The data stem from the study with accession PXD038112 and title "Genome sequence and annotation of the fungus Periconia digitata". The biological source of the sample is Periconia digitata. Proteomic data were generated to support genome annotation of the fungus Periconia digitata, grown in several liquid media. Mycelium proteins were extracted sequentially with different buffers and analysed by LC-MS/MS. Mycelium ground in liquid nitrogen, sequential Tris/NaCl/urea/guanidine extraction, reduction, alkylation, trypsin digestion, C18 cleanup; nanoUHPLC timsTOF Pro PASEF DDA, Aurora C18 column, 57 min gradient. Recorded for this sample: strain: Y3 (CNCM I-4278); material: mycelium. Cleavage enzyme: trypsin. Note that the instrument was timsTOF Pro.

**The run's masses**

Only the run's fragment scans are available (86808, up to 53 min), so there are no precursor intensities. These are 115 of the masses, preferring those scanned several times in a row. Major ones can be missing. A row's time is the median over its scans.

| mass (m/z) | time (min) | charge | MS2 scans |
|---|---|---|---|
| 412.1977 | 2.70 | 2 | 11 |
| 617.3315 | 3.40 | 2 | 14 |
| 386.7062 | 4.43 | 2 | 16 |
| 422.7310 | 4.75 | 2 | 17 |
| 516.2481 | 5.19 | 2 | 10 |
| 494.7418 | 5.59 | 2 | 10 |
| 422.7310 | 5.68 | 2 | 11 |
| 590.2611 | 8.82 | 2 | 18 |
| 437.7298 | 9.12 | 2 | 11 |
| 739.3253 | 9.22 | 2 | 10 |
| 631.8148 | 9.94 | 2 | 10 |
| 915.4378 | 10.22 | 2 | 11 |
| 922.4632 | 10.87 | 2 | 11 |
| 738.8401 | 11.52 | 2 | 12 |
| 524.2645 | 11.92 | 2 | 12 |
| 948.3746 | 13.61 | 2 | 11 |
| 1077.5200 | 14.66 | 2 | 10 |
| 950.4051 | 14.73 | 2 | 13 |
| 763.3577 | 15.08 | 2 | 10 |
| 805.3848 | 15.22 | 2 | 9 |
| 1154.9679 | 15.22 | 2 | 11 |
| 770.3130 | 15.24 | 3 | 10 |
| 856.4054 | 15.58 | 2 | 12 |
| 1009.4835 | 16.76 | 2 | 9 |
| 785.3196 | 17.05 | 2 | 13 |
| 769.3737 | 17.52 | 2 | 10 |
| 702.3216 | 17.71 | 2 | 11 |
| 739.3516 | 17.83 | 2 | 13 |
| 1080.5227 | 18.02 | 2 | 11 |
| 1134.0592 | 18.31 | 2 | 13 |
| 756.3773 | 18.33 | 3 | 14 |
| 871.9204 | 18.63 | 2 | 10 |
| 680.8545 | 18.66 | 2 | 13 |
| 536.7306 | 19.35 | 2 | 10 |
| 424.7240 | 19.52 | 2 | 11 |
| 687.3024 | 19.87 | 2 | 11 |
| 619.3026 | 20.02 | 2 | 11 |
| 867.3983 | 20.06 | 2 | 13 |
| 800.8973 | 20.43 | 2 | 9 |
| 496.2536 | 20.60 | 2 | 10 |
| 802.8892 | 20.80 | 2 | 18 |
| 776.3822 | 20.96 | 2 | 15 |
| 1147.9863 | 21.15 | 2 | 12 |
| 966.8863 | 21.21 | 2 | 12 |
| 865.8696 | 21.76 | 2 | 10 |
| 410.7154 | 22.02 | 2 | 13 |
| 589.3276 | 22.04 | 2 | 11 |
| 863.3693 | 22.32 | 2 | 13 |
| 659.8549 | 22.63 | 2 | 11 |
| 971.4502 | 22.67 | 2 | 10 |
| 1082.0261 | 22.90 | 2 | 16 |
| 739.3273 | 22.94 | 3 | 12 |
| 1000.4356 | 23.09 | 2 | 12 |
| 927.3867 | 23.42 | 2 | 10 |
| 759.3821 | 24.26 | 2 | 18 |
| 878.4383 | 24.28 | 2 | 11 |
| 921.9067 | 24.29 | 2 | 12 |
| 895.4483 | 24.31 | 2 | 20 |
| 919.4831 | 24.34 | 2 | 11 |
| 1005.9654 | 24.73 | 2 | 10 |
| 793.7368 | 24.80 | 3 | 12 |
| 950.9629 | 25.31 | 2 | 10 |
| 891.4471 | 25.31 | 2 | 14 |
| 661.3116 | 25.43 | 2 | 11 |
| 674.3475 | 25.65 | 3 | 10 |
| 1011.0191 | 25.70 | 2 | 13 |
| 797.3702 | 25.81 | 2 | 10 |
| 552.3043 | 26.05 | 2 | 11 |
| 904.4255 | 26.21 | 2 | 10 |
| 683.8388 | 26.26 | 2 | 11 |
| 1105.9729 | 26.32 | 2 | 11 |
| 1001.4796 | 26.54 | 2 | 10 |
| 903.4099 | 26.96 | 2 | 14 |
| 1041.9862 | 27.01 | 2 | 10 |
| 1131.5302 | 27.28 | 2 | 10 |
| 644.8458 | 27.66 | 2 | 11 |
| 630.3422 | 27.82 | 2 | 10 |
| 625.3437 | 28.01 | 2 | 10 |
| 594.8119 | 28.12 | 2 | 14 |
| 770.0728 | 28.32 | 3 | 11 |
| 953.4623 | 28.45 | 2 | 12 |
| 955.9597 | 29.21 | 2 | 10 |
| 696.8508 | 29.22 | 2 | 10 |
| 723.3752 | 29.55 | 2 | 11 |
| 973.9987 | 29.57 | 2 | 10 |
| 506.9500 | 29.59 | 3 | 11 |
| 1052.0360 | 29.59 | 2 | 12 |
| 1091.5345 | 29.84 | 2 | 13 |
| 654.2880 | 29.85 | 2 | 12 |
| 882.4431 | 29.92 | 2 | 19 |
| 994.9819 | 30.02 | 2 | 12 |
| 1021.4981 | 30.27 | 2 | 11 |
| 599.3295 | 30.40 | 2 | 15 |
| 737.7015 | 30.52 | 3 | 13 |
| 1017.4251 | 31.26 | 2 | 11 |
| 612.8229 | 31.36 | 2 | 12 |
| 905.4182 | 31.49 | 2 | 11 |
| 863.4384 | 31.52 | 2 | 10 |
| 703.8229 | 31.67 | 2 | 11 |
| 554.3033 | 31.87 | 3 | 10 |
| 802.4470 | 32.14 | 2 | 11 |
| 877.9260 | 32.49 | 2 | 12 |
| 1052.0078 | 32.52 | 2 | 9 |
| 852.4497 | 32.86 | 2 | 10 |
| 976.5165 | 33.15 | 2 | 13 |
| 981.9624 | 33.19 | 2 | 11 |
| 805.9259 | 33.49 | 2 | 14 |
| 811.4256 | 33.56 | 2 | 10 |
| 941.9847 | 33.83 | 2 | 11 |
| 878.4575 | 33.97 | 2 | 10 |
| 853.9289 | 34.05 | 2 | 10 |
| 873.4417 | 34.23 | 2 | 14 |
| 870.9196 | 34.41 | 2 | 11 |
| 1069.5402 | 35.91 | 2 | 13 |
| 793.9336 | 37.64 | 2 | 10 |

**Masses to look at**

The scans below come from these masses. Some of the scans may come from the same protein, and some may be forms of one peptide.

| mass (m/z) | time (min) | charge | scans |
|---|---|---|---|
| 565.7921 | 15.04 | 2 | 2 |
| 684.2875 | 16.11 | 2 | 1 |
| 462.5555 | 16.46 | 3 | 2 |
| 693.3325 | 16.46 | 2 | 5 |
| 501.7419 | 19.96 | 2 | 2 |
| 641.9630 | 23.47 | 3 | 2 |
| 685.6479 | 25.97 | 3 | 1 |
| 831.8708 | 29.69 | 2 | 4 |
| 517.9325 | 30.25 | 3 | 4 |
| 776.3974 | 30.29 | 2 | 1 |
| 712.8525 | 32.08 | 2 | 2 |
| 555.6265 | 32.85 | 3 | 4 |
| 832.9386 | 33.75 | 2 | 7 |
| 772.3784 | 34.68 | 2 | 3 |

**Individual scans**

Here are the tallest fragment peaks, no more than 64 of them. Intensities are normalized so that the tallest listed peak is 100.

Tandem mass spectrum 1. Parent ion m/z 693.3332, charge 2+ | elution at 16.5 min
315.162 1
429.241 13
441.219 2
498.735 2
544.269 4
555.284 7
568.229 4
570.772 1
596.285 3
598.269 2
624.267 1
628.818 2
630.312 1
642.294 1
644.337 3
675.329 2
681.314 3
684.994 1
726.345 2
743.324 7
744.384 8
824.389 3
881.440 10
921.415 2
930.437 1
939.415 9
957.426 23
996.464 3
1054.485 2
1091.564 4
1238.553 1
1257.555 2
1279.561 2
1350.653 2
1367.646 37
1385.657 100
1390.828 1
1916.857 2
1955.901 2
Ion assignments: 429.241 -> y4, 544.269 -> y5, 744.384 -> y7, 881.440 -> y8, 441.219 -> y8++, 996.464 -> y9, 498.735 -> y9++, 555.284 -> y10++, 628.818 -> y11++, 642.294 -> b5, 743.324 -> b6, 957.426 -> b8, 1054.485 -> b9, 315.162 -> y3-NH3, 1091.564 -> y10-H2O, 624.267 -> b5-H2O, 824.389 -> b7-H2O, 939.415 -> b8-H2O, 1385.657 -> p
Candidate: EFIDHTVDPNAK (high, 99%)
Source protein: NAD-dependent epimerase/dehydratase domain-containing protein (PDIGIT_LOCUS12182, A0A9W4URJ1)

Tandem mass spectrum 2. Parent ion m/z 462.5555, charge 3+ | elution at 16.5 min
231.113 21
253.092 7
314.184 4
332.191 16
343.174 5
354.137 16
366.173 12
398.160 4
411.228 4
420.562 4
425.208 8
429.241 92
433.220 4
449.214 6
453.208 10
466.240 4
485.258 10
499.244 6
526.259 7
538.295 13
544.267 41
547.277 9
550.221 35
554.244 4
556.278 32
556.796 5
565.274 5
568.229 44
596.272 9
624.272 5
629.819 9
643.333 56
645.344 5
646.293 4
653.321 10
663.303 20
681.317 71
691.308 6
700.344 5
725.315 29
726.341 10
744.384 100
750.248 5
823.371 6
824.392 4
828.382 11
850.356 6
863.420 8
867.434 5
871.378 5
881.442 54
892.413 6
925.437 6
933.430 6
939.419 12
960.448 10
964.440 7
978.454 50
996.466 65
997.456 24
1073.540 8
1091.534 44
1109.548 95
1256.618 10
Same neutral mass as scan 1, in a different charge state and at about the same time. Shared peaks include that scan's y4, y5, y7, y8 and y9.
Ion assignments: 332.191 -> y3, 429.241 -> y4, 544.267 -> y5, 643.333 -> y6, 744.384 -> y7, 881.442 -> y8, 996.466 -> y9, 1109.548 -> y10, 1256.618 -> y11, 526.259 -> y5-H2O, 863.420 -> y8-H2O, 978.454 -> y9-H2O, 1091.534 -> y10-H2O, 624.272 -> b5-H2O, 725.315 -> b6-H2O, 824.392 -> b7-H2O, 939.419 -> b8-H2O, 253.092 -> int DH, 354.137 -> int DHT, 366.173 -> int IDH, 453.208 -> int DHTV
Candidate: EFIDHTVDPNAK (high, 99%)
Source protein: NAD-dependent epimerase/dehydratase domain-containing protein (PDIGIT_LOCUS12182, A0A9W4URJ1)

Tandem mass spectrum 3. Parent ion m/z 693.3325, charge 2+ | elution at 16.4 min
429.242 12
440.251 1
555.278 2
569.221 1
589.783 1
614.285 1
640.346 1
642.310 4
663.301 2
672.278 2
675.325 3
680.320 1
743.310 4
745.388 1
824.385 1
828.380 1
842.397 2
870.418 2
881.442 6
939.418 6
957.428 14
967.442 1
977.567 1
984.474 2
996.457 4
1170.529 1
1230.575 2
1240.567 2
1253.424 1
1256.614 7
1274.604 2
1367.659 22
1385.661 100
Same precursor as scan 1 and at about the same time. Recurring here: scan 1's b8, y4, y8, y9 and y10++.
Ion assignments: 429.242 -> y4, 881.442 -> y8, 996.457 -> y9, 555.278 -> y10++, 1256.614 -> y11, 842.397 -> b7, 957.428 -> b8, 824.385 -> b7-H2O, 939.418 -> b8-H2O, 1385.661 -> p
Candidate: EFIDHTVDPNAK (high, 99%)
Source protein: NAD-dependent epimerase/dehydratase domain-containing protein (PDIGIT_LOCUS12182, A0A9W4URJ1)

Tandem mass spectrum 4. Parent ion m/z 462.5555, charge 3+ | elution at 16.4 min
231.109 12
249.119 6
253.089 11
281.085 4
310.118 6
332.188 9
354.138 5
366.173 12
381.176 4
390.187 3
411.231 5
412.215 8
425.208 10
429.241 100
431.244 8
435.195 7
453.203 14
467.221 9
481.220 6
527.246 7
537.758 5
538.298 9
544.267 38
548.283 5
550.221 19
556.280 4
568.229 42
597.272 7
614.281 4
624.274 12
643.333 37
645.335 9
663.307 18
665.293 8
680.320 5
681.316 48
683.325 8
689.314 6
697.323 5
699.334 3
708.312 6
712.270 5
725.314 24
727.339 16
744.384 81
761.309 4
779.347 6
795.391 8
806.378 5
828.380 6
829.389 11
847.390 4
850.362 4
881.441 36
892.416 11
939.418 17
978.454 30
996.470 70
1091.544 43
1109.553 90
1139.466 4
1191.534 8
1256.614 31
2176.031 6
The same precursor as scan 2 and at about the same time. Shared peaks include that scan's y4, y5, y6, y7, y8, y9, y10 and y11.
Ion assignments: 332.188 -> y3, 429.241 -> y4, 544.267 -> y5, 643.333 -> y6, 744.384 -> y7, 881.441 -> y8, 996.470 -> y9, 1109.553 -> y10, 1256.614 -> y11, 411.231 -> y4-H2O, 412.215 -> y4-NH3, 527.246 -> y5-NH3, 978.454 -> y9-H2O, 1091.544 -> y10-H2O, 624.274 -> b5-H2O, 725.314 -> b6-H2O, 939.418 -> b8-H2O, 249.119 -> a2, 253.089 -> int DH, 354.138 -> int DHT, 366.173 -> int IDH, 453.203 -> int DHTV, 467.221 -> int IDHT
Candidate: EFIDHTVDPNAK (high, 99%)
Source protein: NAD-dependent epimerase/dehydratase domain-containing protein (PDIGIT_LOCUS12182, A0A9W4URJ1)

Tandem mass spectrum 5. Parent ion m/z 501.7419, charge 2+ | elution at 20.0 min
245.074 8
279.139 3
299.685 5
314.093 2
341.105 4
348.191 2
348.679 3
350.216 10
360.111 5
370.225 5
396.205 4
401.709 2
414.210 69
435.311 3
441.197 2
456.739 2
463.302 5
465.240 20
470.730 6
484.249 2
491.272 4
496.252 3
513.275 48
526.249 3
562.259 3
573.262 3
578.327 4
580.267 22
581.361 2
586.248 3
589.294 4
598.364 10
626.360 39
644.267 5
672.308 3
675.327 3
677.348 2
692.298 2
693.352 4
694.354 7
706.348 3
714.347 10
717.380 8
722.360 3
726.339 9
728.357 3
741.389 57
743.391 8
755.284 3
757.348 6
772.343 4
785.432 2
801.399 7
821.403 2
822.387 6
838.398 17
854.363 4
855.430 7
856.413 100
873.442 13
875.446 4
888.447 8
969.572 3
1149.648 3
Ion assignments: 726.339 -> y6, 414.210 -> b3, 513.275 -> b4, 626.360 -> b5, 741.389 -> b6, 856.413 -> b7, 245.074 -> y2-NH3, 821.403 -> y7-H2O, 822.387 -> y7-NH3, 396.205 -> b3-H2O, 838.398 -> b7-H2O, 598.364 -> a5, 350.216 -> int LHV, 463.302 -> int LHVI, 465.240 -> int HVID
Candidate: YLHVIDDQ (high, 99%)
Source protein: NAD-dependent epimerase/dehydratase domain-containing protein (PDIGIT_LOCUS12182, A0A9W4URJ1)

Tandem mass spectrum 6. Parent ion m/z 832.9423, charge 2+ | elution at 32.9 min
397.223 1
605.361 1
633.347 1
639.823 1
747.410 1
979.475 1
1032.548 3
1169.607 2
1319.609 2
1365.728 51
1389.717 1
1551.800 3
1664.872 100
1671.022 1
Ion assignments: 747.410 -> y7, 1032.548 -> y10, 1169.607 -> y11, 1365.728 -> y13, 1551.800 -> y14, 397.223 -> b3, 633.347 -> b5, 1389.717 -> b13, 605.361 -> a5
Candidate: LWPVHAVDVGMALEK (high, 99%)
Source protein: NAD-dependent epimerase/dehydratase domain-containing protein (PDIGIT_LOCUS12182, A0A9W4URJ1)

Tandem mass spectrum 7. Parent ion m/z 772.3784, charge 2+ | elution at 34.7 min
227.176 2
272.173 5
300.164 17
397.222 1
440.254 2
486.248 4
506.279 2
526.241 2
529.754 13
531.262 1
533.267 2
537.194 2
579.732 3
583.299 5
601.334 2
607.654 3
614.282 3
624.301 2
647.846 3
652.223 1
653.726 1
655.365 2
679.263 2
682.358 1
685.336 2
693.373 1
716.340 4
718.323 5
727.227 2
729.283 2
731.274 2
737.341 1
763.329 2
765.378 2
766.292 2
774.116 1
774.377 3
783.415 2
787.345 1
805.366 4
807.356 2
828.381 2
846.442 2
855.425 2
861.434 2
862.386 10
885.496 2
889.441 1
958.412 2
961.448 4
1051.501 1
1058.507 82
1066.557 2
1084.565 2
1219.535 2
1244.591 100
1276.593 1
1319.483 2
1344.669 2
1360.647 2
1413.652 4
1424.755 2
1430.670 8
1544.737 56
Ion assignments: 718.323 -> y6, 805.366 -> y7, 862.386 -> y8, 961.448 -> y9, 1058.507 -> y10, 529.754 -> y10++, 1244.591 -> y11, 1430.670 -> y12, 486.248 -> b3, 583.299 -> b4, 682.358 -> b5, 787.345 -> y7-H2O, 614.282 -> y11-NH3++, 1413.652 -> y12-NH3, 272.173 -> a2
Candidate: IWWPVGSADEVER (high, 99%)
Source protein: NAD-dependent epimerase/dehydratase domain-containing protein (PDIGIT_LOCUS12182, A0A9W4URJ1)

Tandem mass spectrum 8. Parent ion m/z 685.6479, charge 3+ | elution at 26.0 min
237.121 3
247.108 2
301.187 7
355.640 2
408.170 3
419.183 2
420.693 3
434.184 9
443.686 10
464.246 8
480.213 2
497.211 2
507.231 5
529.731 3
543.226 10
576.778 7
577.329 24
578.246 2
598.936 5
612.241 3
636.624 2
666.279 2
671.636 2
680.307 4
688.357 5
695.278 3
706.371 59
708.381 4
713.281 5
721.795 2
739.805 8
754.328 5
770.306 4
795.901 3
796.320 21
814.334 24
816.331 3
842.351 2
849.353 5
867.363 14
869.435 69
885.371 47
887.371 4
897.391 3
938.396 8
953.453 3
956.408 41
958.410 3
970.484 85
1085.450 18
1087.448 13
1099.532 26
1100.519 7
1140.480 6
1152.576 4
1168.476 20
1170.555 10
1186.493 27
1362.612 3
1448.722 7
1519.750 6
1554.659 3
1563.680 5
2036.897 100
Ion assignments: 301.187 -> y3, 464.246 -> y4, 577.329 -> y5, 706.371 -> y6, 869.435 -> y7, 970.484 -> y8, 1099.532 -> y9, 1170.555 -> y10, 497.211 -> b4, 612.241 -> b5, 713.281 -> b6, 814.334 -> b7, 885.371 -> b8, 956.408 -> b9, 1085.450 -> b10, 543.226 -> b10++, 1186.493 -> b11, 739.805 -> b13++, 688.357 -> y6-H2O, 953.453 -> y8-NH3, 576.778 -> y10-H2O++, 695.278 -> b6-H2O, 796.320 -> b7-H2O, 867.363 -> b8-H2O, 434.184 -> b8-H2O++, 938.396 -> b9-H2O, 1168.476 -> b11-H2O, 666.279 -> b12-H2O++, 897.391 -> b16-H2O++
Candidate: MIHDDTTAAETYELYGPK (high, 99%)
Source protein: NAD-dependent epimerase/dehydratase domain-containing protein (PDIGIT_LOCUS12182, A0A9W4URJ1)

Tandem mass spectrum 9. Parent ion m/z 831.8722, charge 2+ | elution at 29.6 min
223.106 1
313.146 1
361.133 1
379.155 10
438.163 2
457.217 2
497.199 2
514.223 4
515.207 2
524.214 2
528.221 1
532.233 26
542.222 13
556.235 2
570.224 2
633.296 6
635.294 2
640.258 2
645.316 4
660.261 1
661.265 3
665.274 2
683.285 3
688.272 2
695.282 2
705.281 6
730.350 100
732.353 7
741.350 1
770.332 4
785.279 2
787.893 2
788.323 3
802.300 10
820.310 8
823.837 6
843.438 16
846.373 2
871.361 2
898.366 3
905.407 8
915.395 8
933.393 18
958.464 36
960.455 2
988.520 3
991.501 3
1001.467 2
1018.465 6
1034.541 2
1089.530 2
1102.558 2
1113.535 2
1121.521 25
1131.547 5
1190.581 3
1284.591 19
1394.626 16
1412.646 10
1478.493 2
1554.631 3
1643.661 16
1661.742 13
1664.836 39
Ion assignments: 633.296 -> y5, 730.350 -> y6, 843.438 -> y7, 958.464 -> y8, 1121.521 -> y9, 1284.591 -> y10, 1412.646 -> y11, 379.155 -> b3, 542.222 -> b4, 705.281 -> b5, 820.310 -> b6, 933.393 -> b7, 1394.626 -> y11-H2O, 524.214 -> b4-H2O, 802.300 -> b6-H2O, 915.395 -> b7-H2O, 223.106 -> a2, 514.223 -> a4
Candidate: SYQYYDLPPMTER (high, 99%)
Source protein: NAD-dependent epimerase/dehydratase domain-containing protein (PDIGIT_LOCUS12182, A0A9W4URJ1)

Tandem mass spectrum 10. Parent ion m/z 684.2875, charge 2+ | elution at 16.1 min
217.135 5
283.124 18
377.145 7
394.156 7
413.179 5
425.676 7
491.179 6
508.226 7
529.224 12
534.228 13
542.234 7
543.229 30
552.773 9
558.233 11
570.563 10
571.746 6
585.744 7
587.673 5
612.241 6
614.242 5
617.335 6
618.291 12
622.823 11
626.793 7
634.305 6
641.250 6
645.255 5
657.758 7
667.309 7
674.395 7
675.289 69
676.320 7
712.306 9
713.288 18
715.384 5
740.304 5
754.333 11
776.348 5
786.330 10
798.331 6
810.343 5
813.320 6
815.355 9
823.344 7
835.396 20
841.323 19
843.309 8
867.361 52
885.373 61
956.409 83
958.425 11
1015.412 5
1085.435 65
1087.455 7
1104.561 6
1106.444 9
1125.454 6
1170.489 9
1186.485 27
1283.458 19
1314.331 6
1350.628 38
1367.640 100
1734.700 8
Against scan 8, this peptide measures about 687.36 Da lighter. Shared peaks include scan 8's b5, b6, b8, b9 and b10++. Shifted by that mass: scan 8's y8 to 283.124 (y2 here).
Ion assignments: 283.124 -> y2, 612.241 -> b5, 713.288 -> b6, 885.373 -> b8, 956.409 -> b9, 543.229 -> b10++, 394.156 -> y3-H2O, 867.361 -> b8-H2O, 534.228 -> b10-H2O++, 217.135 -> a2, 675.289 -> p-H2O++
Candidate: MIHDDTTAAETY (high, 99%)
Source protein: NAD-dependent epimerase/dehydratase domain-containing protein (PDIGIT_LOCUS12182, A0A9W4URJ1)

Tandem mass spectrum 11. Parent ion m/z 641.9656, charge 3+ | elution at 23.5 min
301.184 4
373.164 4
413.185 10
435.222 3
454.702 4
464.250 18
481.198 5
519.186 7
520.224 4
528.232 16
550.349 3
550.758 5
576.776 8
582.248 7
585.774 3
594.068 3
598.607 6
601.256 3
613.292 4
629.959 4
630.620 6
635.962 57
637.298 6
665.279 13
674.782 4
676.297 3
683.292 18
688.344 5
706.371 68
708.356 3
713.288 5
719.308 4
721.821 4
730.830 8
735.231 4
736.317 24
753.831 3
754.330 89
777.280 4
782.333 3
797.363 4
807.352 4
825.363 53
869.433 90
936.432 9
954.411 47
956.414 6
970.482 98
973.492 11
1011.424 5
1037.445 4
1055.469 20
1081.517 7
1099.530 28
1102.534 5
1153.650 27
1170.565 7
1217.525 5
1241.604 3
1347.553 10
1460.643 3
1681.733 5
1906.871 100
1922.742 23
Compared with scan 8, this peptide measures about 131.05 Da lighter. Shared peaks include scan 8's y3, y4, y6, y7, y8, y9 and y10. Moved by the same mass: that scan's b5 to 481.198 (b4 here), b6 to 582.248 (b5 here), b7 to 683.292 (b6 here), b8 to 754.330 (b7 here), b9 to 825.363 (b8 here).
Ion assignments: 301.184 -> y3, 464.250 -> y4, 706.371 -> y6, 869.433 -> y7, 435.222 -> y7++, 970.482 -> y8, 1099.530 -> y9, 1170.565 -> y10, 585.774 -> y10++, 1241.604 -> y11, 481.198 -> b4, 582.248 -> b5, 683.292 -> b6, 754.330 -> b7, 825.363 -> b8, 413.185 -> b8++, 954.411 -> b9, 1055.469 -> b10, 528.232 -> b10++, 1347.553 -> b12, 1460.643 -> b13, 730.830 -> b13++, 1081.517 -> y9-H2O, 576.776 -> y10-H2O++, 665.279 -> b6-H2O, 736.317 -> b7-H2O, 807.352 -> b8-H2O, 1037.445 -> b10-H2O, 721.821 -> b13-H2O++, 635.962 -> p-H2O+++
Candidate: IHDDTTAAETYELYGPK (high, 99%)
Source protein: NAD-dependent epimerase/dehydratase domain-containing protein (PDIGIT_LOCUS12182, A0A9W4URJ1)

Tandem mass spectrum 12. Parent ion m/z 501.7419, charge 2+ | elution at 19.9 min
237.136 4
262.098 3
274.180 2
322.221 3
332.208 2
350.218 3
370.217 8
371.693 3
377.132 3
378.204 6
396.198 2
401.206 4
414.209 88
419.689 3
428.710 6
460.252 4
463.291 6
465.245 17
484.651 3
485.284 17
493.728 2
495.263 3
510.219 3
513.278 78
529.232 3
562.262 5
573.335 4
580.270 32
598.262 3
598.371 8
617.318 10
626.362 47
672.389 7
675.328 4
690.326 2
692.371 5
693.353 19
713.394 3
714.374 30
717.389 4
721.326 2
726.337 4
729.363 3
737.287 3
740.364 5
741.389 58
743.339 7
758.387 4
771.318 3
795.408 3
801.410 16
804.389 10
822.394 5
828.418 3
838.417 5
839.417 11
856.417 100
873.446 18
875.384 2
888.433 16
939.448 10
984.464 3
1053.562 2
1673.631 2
The same precursor as scan 5 and at about the same time. Recurring here: scan 5's b3, b4, b5, b6, b7 and y6.
Ion assignments: 262.098 -> y2, 377.132 -> y3, 726.337 -> y6, 839.417 -> y7, 414.209 -> b3, 513.278 -> b4, 626.362 -> b5, 741.389 -> b6, 856.417 -> b7, 428.710 -> b7++, 822.394 -> y7-NH3, 396.198 -> b3-H2O, 495.263 -> b4-H2O, 485.284 -> a4, 598.371 -> a5, 713.394 -> a6, 828.418 -> a7, 350.218 -> int LHV, 465.245 -> int HVID
Candidate: YLHVIDDQ (high, 99%)
Source protein: NAD-dependent epimerase/dehydratase domain-containing protein (PDIGIT_LOCUS12182, A0A9W4URJ1)

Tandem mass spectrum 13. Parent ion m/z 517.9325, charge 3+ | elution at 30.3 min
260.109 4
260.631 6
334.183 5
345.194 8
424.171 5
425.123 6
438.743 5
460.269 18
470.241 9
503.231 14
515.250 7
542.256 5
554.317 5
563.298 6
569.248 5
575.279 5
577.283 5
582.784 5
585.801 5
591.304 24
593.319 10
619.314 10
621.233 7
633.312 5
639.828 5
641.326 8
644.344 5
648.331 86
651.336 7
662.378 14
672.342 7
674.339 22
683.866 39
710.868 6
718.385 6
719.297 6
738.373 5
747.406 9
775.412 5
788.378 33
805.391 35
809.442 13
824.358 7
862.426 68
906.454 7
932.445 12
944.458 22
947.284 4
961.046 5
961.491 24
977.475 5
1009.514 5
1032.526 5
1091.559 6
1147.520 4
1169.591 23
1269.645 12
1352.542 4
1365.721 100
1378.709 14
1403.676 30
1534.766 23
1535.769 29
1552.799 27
Relative to scan 6, the neutral mass is about 113.09 Da lighter. Recurring here: that scan's y7, y10, y11 and y13.
Ion assignments: 460.269 -> y4, 648.331 -> y6, 747.406 -> y7, 862.426 -> y8, 1032.526 -> y10, 1169.591 -> y11, 1365.721 -> y13, 260.631 -> b4++, 591.304 -> b5, 805.391 -> b7, 961.491 -> b9, 944.458 -> y9-NH3, 334.183 -> int PVH, 619.314 -> int PVHAVD
Candidate: WPVHAVDVGMALEK (high, 99%)
Source protein: NAD-dependent epimerase/dehydratase domain-containing protein (PDIGIT_LOCUS12182, A0A9W4URJ1)

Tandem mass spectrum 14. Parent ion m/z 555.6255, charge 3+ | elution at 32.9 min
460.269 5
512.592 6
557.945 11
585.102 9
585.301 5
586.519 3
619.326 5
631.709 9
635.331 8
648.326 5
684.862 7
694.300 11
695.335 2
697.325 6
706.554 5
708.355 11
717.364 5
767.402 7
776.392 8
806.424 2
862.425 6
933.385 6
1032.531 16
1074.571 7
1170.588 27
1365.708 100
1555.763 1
Against scan 13, this peptide measures about 113.08 Da heavier. Recurring here: that scan's y4, y6, y8, y10 and y13. Moved by the same mass: that scan's b9 to 1074.571 (b10 here).
Ion assignments: 460.269 -> y4, 648.326 -> y6, 862.425 -> y8, 1032.531 -> y10, 585.301 -> y11++, 1365.708 -> y13, 776.392 -> y14++, 1074.571 -> b10, 767.402 -> y14-H2O++
Candidate: LWPVHAVDVGMALEK (high, 99%)
Source protein: NAD-dependent epimerase/dehydratase domain-containing protein (PDIGIT_LOCUS12182, A0A9W4URJ1)

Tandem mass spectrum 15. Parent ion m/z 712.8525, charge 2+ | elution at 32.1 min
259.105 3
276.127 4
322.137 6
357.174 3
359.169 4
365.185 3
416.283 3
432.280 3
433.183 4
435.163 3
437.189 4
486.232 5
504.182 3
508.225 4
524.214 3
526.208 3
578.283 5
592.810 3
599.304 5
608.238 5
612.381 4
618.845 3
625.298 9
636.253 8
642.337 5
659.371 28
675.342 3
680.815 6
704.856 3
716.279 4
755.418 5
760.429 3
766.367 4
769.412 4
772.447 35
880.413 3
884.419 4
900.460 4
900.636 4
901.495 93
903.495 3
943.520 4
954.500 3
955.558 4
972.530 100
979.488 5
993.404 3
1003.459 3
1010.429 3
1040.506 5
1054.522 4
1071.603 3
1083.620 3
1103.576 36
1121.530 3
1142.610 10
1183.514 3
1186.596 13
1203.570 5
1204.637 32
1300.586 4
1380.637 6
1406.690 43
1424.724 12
Ion assignments: 416.283 -> y4, 659.371 -> y6, 772.447 -> y7, 901.495 -> y8, 972.530 -> y9, 1103.576 -> y10, 1204.637 -> y11, 322.137 -> b3, 524.214 -> b5, 642.337 -> y6-NH3, 755.418 -> y7-NH3, 1186.596 -> y11-H2O, 675.342 -> y12-H2O++, 435.163 -> b4-H2O, 1203.570 -> b11-H2O, 357.174 -> int EIN
Candidate: GYTMAEINELVGK (high, 99%)
Source protein: NAD-dependent epimerase/dehydratase domain-containing protein (PDIGIT_LOCUS12182, A0A9W4URJ1)

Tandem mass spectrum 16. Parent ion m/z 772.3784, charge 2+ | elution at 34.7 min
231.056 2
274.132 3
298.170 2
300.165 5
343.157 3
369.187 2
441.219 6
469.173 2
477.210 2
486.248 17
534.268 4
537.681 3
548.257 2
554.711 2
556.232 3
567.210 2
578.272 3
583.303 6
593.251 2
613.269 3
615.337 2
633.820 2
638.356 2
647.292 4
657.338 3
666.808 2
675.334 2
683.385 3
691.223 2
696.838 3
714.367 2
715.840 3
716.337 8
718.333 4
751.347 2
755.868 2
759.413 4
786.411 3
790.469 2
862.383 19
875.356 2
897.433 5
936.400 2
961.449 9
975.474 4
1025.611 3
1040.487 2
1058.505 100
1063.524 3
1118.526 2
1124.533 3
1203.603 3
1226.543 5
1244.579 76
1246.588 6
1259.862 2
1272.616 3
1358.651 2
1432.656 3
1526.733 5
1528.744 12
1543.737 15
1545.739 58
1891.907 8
The same precursor as scan 7 and at about the same time. Recurring here: that scan's b3, b4, y6, y8, y9, y10 and y11.
Ion assignments: 647.292 -> y5, 718.333 -> y6, 862.383 -> y8, 961.449 -> y9, 1058.505 -> y10, 1244.579 -> y11, 715.840 -> y12++, 300.165 -> b2, 486.248 -> b3, 583.303 -> b4, 1040.487 -> y10-H2O, 1543.737 -> p
Candidate: IWWPVGSADEVER (high, 99%)
Source protein: NAD-dependent epimerase/dehydratase domain-containing protein (PDIGIT_LOCUS12182, A0A9W4URJ1)

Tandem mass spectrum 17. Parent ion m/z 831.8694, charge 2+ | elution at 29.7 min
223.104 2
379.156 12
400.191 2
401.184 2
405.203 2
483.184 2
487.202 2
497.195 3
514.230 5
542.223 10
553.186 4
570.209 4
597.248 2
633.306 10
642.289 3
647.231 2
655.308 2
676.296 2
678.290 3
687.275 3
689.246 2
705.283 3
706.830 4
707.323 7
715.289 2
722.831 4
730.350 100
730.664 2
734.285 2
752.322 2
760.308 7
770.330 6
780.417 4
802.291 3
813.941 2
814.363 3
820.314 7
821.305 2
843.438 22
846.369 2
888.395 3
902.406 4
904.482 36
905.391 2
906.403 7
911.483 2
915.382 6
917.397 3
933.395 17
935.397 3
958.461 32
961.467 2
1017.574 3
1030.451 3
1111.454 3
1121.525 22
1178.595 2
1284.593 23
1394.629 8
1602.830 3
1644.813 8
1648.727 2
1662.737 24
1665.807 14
The same precursor as scan 9 and at about the same time. Shared peaks include that scan's b6, b7, y5, y6, y7, y8, y9 and y10.
Ion assignments: 405.203 -> y3, 633.306 -> y5, 730.350 -> y6, 843.438 -> y7, 958.461 -> y8, 1121.525 -> y9, 1284.593 -> y10, 706.830 -> y11++, 379.156 -> b3, 542.223 -> b4, 705.283 -> b5, 820.314 -> b6, 933.395 -> b7, 1030.451 -> b8, 1394.629 -> y11-H2O, 687.275 -> b5-H2O, 802.291 -> b6-H2O, 915.382 -> b7-H2O, 223.104 -> a2, 514.230 -> a4, 1662.737 -> p
Candidate: SYQYYDLPPMTER (high, 99%)
Source protein: NAD-dependent epimerase/dehydratase domain-containing protein (PDIGIT_LOCUS12182, A0A9W4URJ1)

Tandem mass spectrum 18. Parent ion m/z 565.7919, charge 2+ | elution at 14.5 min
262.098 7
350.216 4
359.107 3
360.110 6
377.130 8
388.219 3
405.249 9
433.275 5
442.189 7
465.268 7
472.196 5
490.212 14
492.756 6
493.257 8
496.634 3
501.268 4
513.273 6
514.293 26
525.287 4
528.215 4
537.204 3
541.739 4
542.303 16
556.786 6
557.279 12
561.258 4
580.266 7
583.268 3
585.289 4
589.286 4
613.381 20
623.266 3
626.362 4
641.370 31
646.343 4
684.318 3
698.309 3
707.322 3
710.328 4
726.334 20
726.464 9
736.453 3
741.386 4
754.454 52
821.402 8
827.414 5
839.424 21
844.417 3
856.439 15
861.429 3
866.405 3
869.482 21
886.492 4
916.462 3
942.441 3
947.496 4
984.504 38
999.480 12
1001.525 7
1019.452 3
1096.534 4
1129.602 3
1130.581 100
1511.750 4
Compared with scan 5, the neutral mass is about 128.10 Da heavier. Recurring here: that scan's y6. Moved by the same mass: scan 5's b3 to 542.303 (b4 here), b4 to 641.370 (b5 here), b5 to 754.454 (b6 here), b6 to 869.482 (b7 here), b7 to 984.504 (b8 here).
Ion assignments: 262.098 -> y2, 377.130 -> y3, 490.212 -> y4, 589.286 -> y5, 726.334 -> y6, 839.424 -> y7, 405.249 -> b3, 542.303 -> b4, 641.370 -> b5, 754.454 -> b6, 869.482 -> b7, 984.504 -> b8, 492.756 -> b8++, 472.196 -> y4-H2O, 821.402 -> y7-H2O, 388.219 -> b3-NH3, 525.287 -> b4-NH3, 736.453 -> b6-H2O, 613.381 -> a5, 726.464 -> a6, 556.786 -> p-H2O++, 557.279 -> p-NH3++, 1130.581 -> p, 350.216 -> int LHV
Candidate: KYLHVIDDQ (high, 99%)
Source protein: NAD-dependent epimerase/dehydratase domain-containing protein (PDIGIT_LOCUS12182, A0A9W4URJ1)

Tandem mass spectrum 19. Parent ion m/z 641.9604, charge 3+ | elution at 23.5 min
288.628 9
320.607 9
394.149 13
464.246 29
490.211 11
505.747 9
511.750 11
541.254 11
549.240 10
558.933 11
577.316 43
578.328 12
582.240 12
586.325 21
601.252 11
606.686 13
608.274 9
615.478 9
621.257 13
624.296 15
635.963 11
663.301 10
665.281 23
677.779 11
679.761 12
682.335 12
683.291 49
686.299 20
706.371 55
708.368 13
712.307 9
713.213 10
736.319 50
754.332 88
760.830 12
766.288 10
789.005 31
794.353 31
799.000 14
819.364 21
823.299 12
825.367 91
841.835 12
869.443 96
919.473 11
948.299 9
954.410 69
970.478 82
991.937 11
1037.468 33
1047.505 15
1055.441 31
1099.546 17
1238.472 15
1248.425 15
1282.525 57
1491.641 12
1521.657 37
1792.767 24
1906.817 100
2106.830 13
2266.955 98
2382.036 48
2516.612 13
The same precursor as scan 11 and at about the same time. Recurring here: that scan's b6, b7, b8, b9, y4, y6, y7 and y8.
Ion assignments: 464.246 -> y4, 706.371 -> y6, 869.443 -> y7, 970.478 -> y8, 582.240 -> b5, 683.291 -> b6, 754.332 -> b7, 825.367 -> b8, 954.410 -> b9, 541.254 -> y9-H2O++, 1792.767 -> y16-H2O, 665.281 -> b6-H2O, 736.319 -> b7-H2O, 635.963 -> p-H2O+++
Candidate: IHDDTTAAETYELYGPK (fairly high, 90%)
Source protein: NAD-dependent epimerase/dehydratase domain-containing protein (PDIGIT_LOCUS12182, A0A9W4URJ1)

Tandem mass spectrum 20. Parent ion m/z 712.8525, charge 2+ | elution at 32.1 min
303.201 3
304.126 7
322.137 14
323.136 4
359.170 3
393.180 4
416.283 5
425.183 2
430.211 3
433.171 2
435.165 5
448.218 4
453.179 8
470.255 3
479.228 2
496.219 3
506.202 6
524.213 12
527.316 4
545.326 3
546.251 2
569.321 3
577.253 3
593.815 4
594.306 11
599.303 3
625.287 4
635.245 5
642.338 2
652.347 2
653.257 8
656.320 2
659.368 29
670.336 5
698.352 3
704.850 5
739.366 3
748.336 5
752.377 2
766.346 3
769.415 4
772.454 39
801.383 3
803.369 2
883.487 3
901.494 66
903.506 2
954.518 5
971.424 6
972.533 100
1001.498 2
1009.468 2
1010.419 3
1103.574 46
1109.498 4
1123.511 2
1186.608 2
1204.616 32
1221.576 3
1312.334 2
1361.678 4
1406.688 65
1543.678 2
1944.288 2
The same precursor as scan 15 and at about the same time. Recurring here: that scan's b5, y4, y6, y7, y8, y9, y10 and y11.
Ion assignments: 303.201 -> y3, 416.283 -> y4, 545.326 -> y5, 659.368 -> y6, 772.454 -> y7, 901.494 -> y8, 972.533 -> y9, 1103.574 -> y10, 1204.616 -> y11, 322.137 -> b3, 453.179 -> b4, 524.213 -> b5, 653.257 -> b6, 766.346 -> b7, 1221.576 -> b11, 527.316 -> y5-H2O, 642.338 -> y6-NH3, 883.487 -> y8-H2O, 954.518 -> y9-H2O, 1186.608 -> y11-H2O, 593.815 -> y11-H2O++, 594.306 -> y11-NH3++, 304.126 -> b3-H2O, 435.165 -> b4-H2O, 506.202 -> b5-H2O, 635.245 -> b6-H2O, 748.336 -> b7-H2O, 425.183 -> a4, 496.219 -> a5, 433.171 -> int TMAE, 470.255 -> int INEL
Candidate: GYTMAEINELVGK (high, 99%)
Source protein: NAD-dependent epimerase/dehydratase domain-containing protein (PDIGIT_LOCUS12182, A0A9W4URJ1)

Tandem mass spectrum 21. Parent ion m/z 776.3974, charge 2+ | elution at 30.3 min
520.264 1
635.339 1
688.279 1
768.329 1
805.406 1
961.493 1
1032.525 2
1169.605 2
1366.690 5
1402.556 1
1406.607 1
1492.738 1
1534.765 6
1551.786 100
The same neutral mass as scan 13, at another charge and at about the same time. The peaks in common include that scan's b7, b9, y10 and y11.
Ion assignments: 1032.525 -> y10, 1169.605 -> y11, 520.264 -> b4, 805.406 -> b7, 961.493 -> b9
Candidate: WPVHAVDVGMALEK (fairly high, 90%)
Source protein: NAD-dependent epimerase/dehydratase domain-containing protein (PDIGIT_LOCUS12182, A0A9W4URJ1)

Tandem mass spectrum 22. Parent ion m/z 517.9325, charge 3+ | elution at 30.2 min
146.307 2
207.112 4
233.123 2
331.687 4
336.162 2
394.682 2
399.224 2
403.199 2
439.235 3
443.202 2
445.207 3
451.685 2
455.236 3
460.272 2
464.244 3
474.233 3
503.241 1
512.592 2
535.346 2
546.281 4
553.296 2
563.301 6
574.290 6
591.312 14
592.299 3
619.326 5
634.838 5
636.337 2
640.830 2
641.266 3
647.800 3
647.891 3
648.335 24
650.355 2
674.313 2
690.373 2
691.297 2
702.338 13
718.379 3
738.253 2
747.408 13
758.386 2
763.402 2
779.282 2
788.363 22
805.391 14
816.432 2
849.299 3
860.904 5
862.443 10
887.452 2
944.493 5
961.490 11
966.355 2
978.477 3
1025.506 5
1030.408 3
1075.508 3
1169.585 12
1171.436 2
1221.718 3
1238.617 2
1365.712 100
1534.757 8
Same precursor as scan 13 and at about the same time. Recurring here: scan 13's b7, b9, y4, y6, y7, y8, y11 and y13.
Ion assignments: 460.272 -> y4, 648.335 -> y6, 747.408 -> y7, 862.443 -> y8, 1169.585 -> y11, 634.838 -> y12++, 1365.712 -> y13, 591.312 -> b5, 690.373 -> b6, 805.391 -> b7, 403.199 -> b7++, 961.490 -> b9, 574.290 -> y5-NH3, 944.493 -> y9-NH3, 445.207 -> int MALE
Candidate: WPVHAVDVGMALEK (high, 99%)
Source protein: NAD-dependent epimerase/dehydratase domain-containing protein (PDIGIT_LOCUS12182, A0A9W4URJ1)

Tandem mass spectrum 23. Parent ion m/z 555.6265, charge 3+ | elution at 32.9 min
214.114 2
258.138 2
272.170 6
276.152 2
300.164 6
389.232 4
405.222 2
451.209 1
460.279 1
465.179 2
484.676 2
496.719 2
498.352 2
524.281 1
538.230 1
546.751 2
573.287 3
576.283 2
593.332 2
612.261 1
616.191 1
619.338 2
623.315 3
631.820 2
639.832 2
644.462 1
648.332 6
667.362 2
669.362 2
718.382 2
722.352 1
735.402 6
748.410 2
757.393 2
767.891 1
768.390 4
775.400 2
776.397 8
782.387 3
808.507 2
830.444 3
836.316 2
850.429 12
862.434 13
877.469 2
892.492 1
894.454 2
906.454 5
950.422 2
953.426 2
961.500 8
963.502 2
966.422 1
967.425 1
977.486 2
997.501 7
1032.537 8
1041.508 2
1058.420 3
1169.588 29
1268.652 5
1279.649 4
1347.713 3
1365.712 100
The same precursor as scan 14 and at about the same time. The peaks in common include scan 14's y4, y6, y8, y10, y13 and y14++.
Ion assignments: 276.152 -> y2, 389.232 -> y3, 460.279 -> y4, 648.332 -> y6, 862.434 -> y8, 961.500 -> y9, 1032.537 -> y10, 1169.588 -> y11, 1268.652 -> y12, 1365.712 -> y13, 776.397 -> y14++, 300.164 -> b2, 258.138 -> y2-H2O, 576.283 -> y11-H2O++, 1347.713 -> y13-H2O, 767.891 -> y14-NH3++, 272.170 -> a2, 405.222 -> int PVHA
Candidate: LWPVHAVDVGMALEK (high, 99%)
Source protein: NAD-dependent epimerase/dehydratase domain-containing protein (PDIGIT_LOCUS12182, A0A9W4URJ1)

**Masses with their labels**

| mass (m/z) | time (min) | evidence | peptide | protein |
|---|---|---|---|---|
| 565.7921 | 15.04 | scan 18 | KYLHVIDDQ | NAD-dependent epimerase/dehydratase domain-containing protein (A0A9W4URJ1) |
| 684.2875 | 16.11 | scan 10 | MIHDDTTAAETY | NAD-dependent epimerase/dehydratase domain-containing protein (A0A9W4URJ1) |
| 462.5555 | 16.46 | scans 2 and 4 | EFIDHTVDPNAK | NAD-dependent epimerase/dehydratase domain-containing protein (A0A9W4URJ1) |
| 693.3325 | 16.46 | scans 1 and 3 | EFIDHTVDPNAK | NAD-dependent epimerase/dehydratase domain-containing protein (A0A9W4URJ1) |
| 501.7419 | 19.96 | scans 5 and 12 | YLHVIDDQ | NAD-dependent epimerase/dehydratase domain-containing protein (A0A9W4URJ1) |
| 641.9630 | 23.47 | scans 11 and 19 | IHDDTTAAETYELYGPK | NAD-dependent epimerase/dehydratase domain-containing protein (A0A9W4URJ1) |
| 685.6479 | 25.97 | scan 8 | MIHDDTTAAETYELYGPK | NAD-dependent epimerase/dehydratase domain-containing protein (A0A9W4URJ1) |
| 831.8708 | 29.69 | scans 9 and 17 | SYQYYDLPPMTER | NAD-dependent epimerase/dehydratase domain-containing protein (A0A9W4URJ1) |
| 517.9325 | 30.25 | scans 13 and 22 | WPVHAVDVGMALEK | NAD-dependent epimerase/dehydratase domain-containing protein (A0A9W4URJ1) |
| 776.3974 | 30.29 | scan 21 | WPVHAVDVGMALEK | NAD-dependent epimerase/dehydratase domain-containing protein (A0A9W4URJ1) |
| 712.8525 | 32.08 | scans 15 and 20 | GYTMAEINELVGK | NAD-dependent epimerase/dehydratase domain-containing protein (A0A9W4URJ1) |
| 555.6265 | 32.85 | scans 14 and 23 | LWPVHAVDVGMALEK | NAD-dependent epimerase/dehydratase domain-containing protein (A0A9W4URJ1) |
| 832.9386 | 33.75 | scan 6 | LWPVHAVDVGMALEK | NAD-dependent epimerase/dehydratase domain-containing protein (A0A9W4URJ1) |
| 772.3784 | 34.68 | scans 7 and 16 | IWWPVGSADEVER | NAD-dependent epimerase/dehydratase domain-containing protein (A0A9W4URJ1) |

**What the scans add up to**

- Scans 1, 2, 3, 4, 5, 6, 7, 8, 9, 10, 11, 12, 13, 14, 15, 16, 17, 18, 19, 20, 21, 22 and 23: 11 peptides of NAD-dependent epimerase/dehydratase domain-containing protein (PDIGIT_LOCUS12182, A0A9W4URJ1). These scans cover residues 253-298, 325-349, 374-386 and 393-401 of its 401 residues.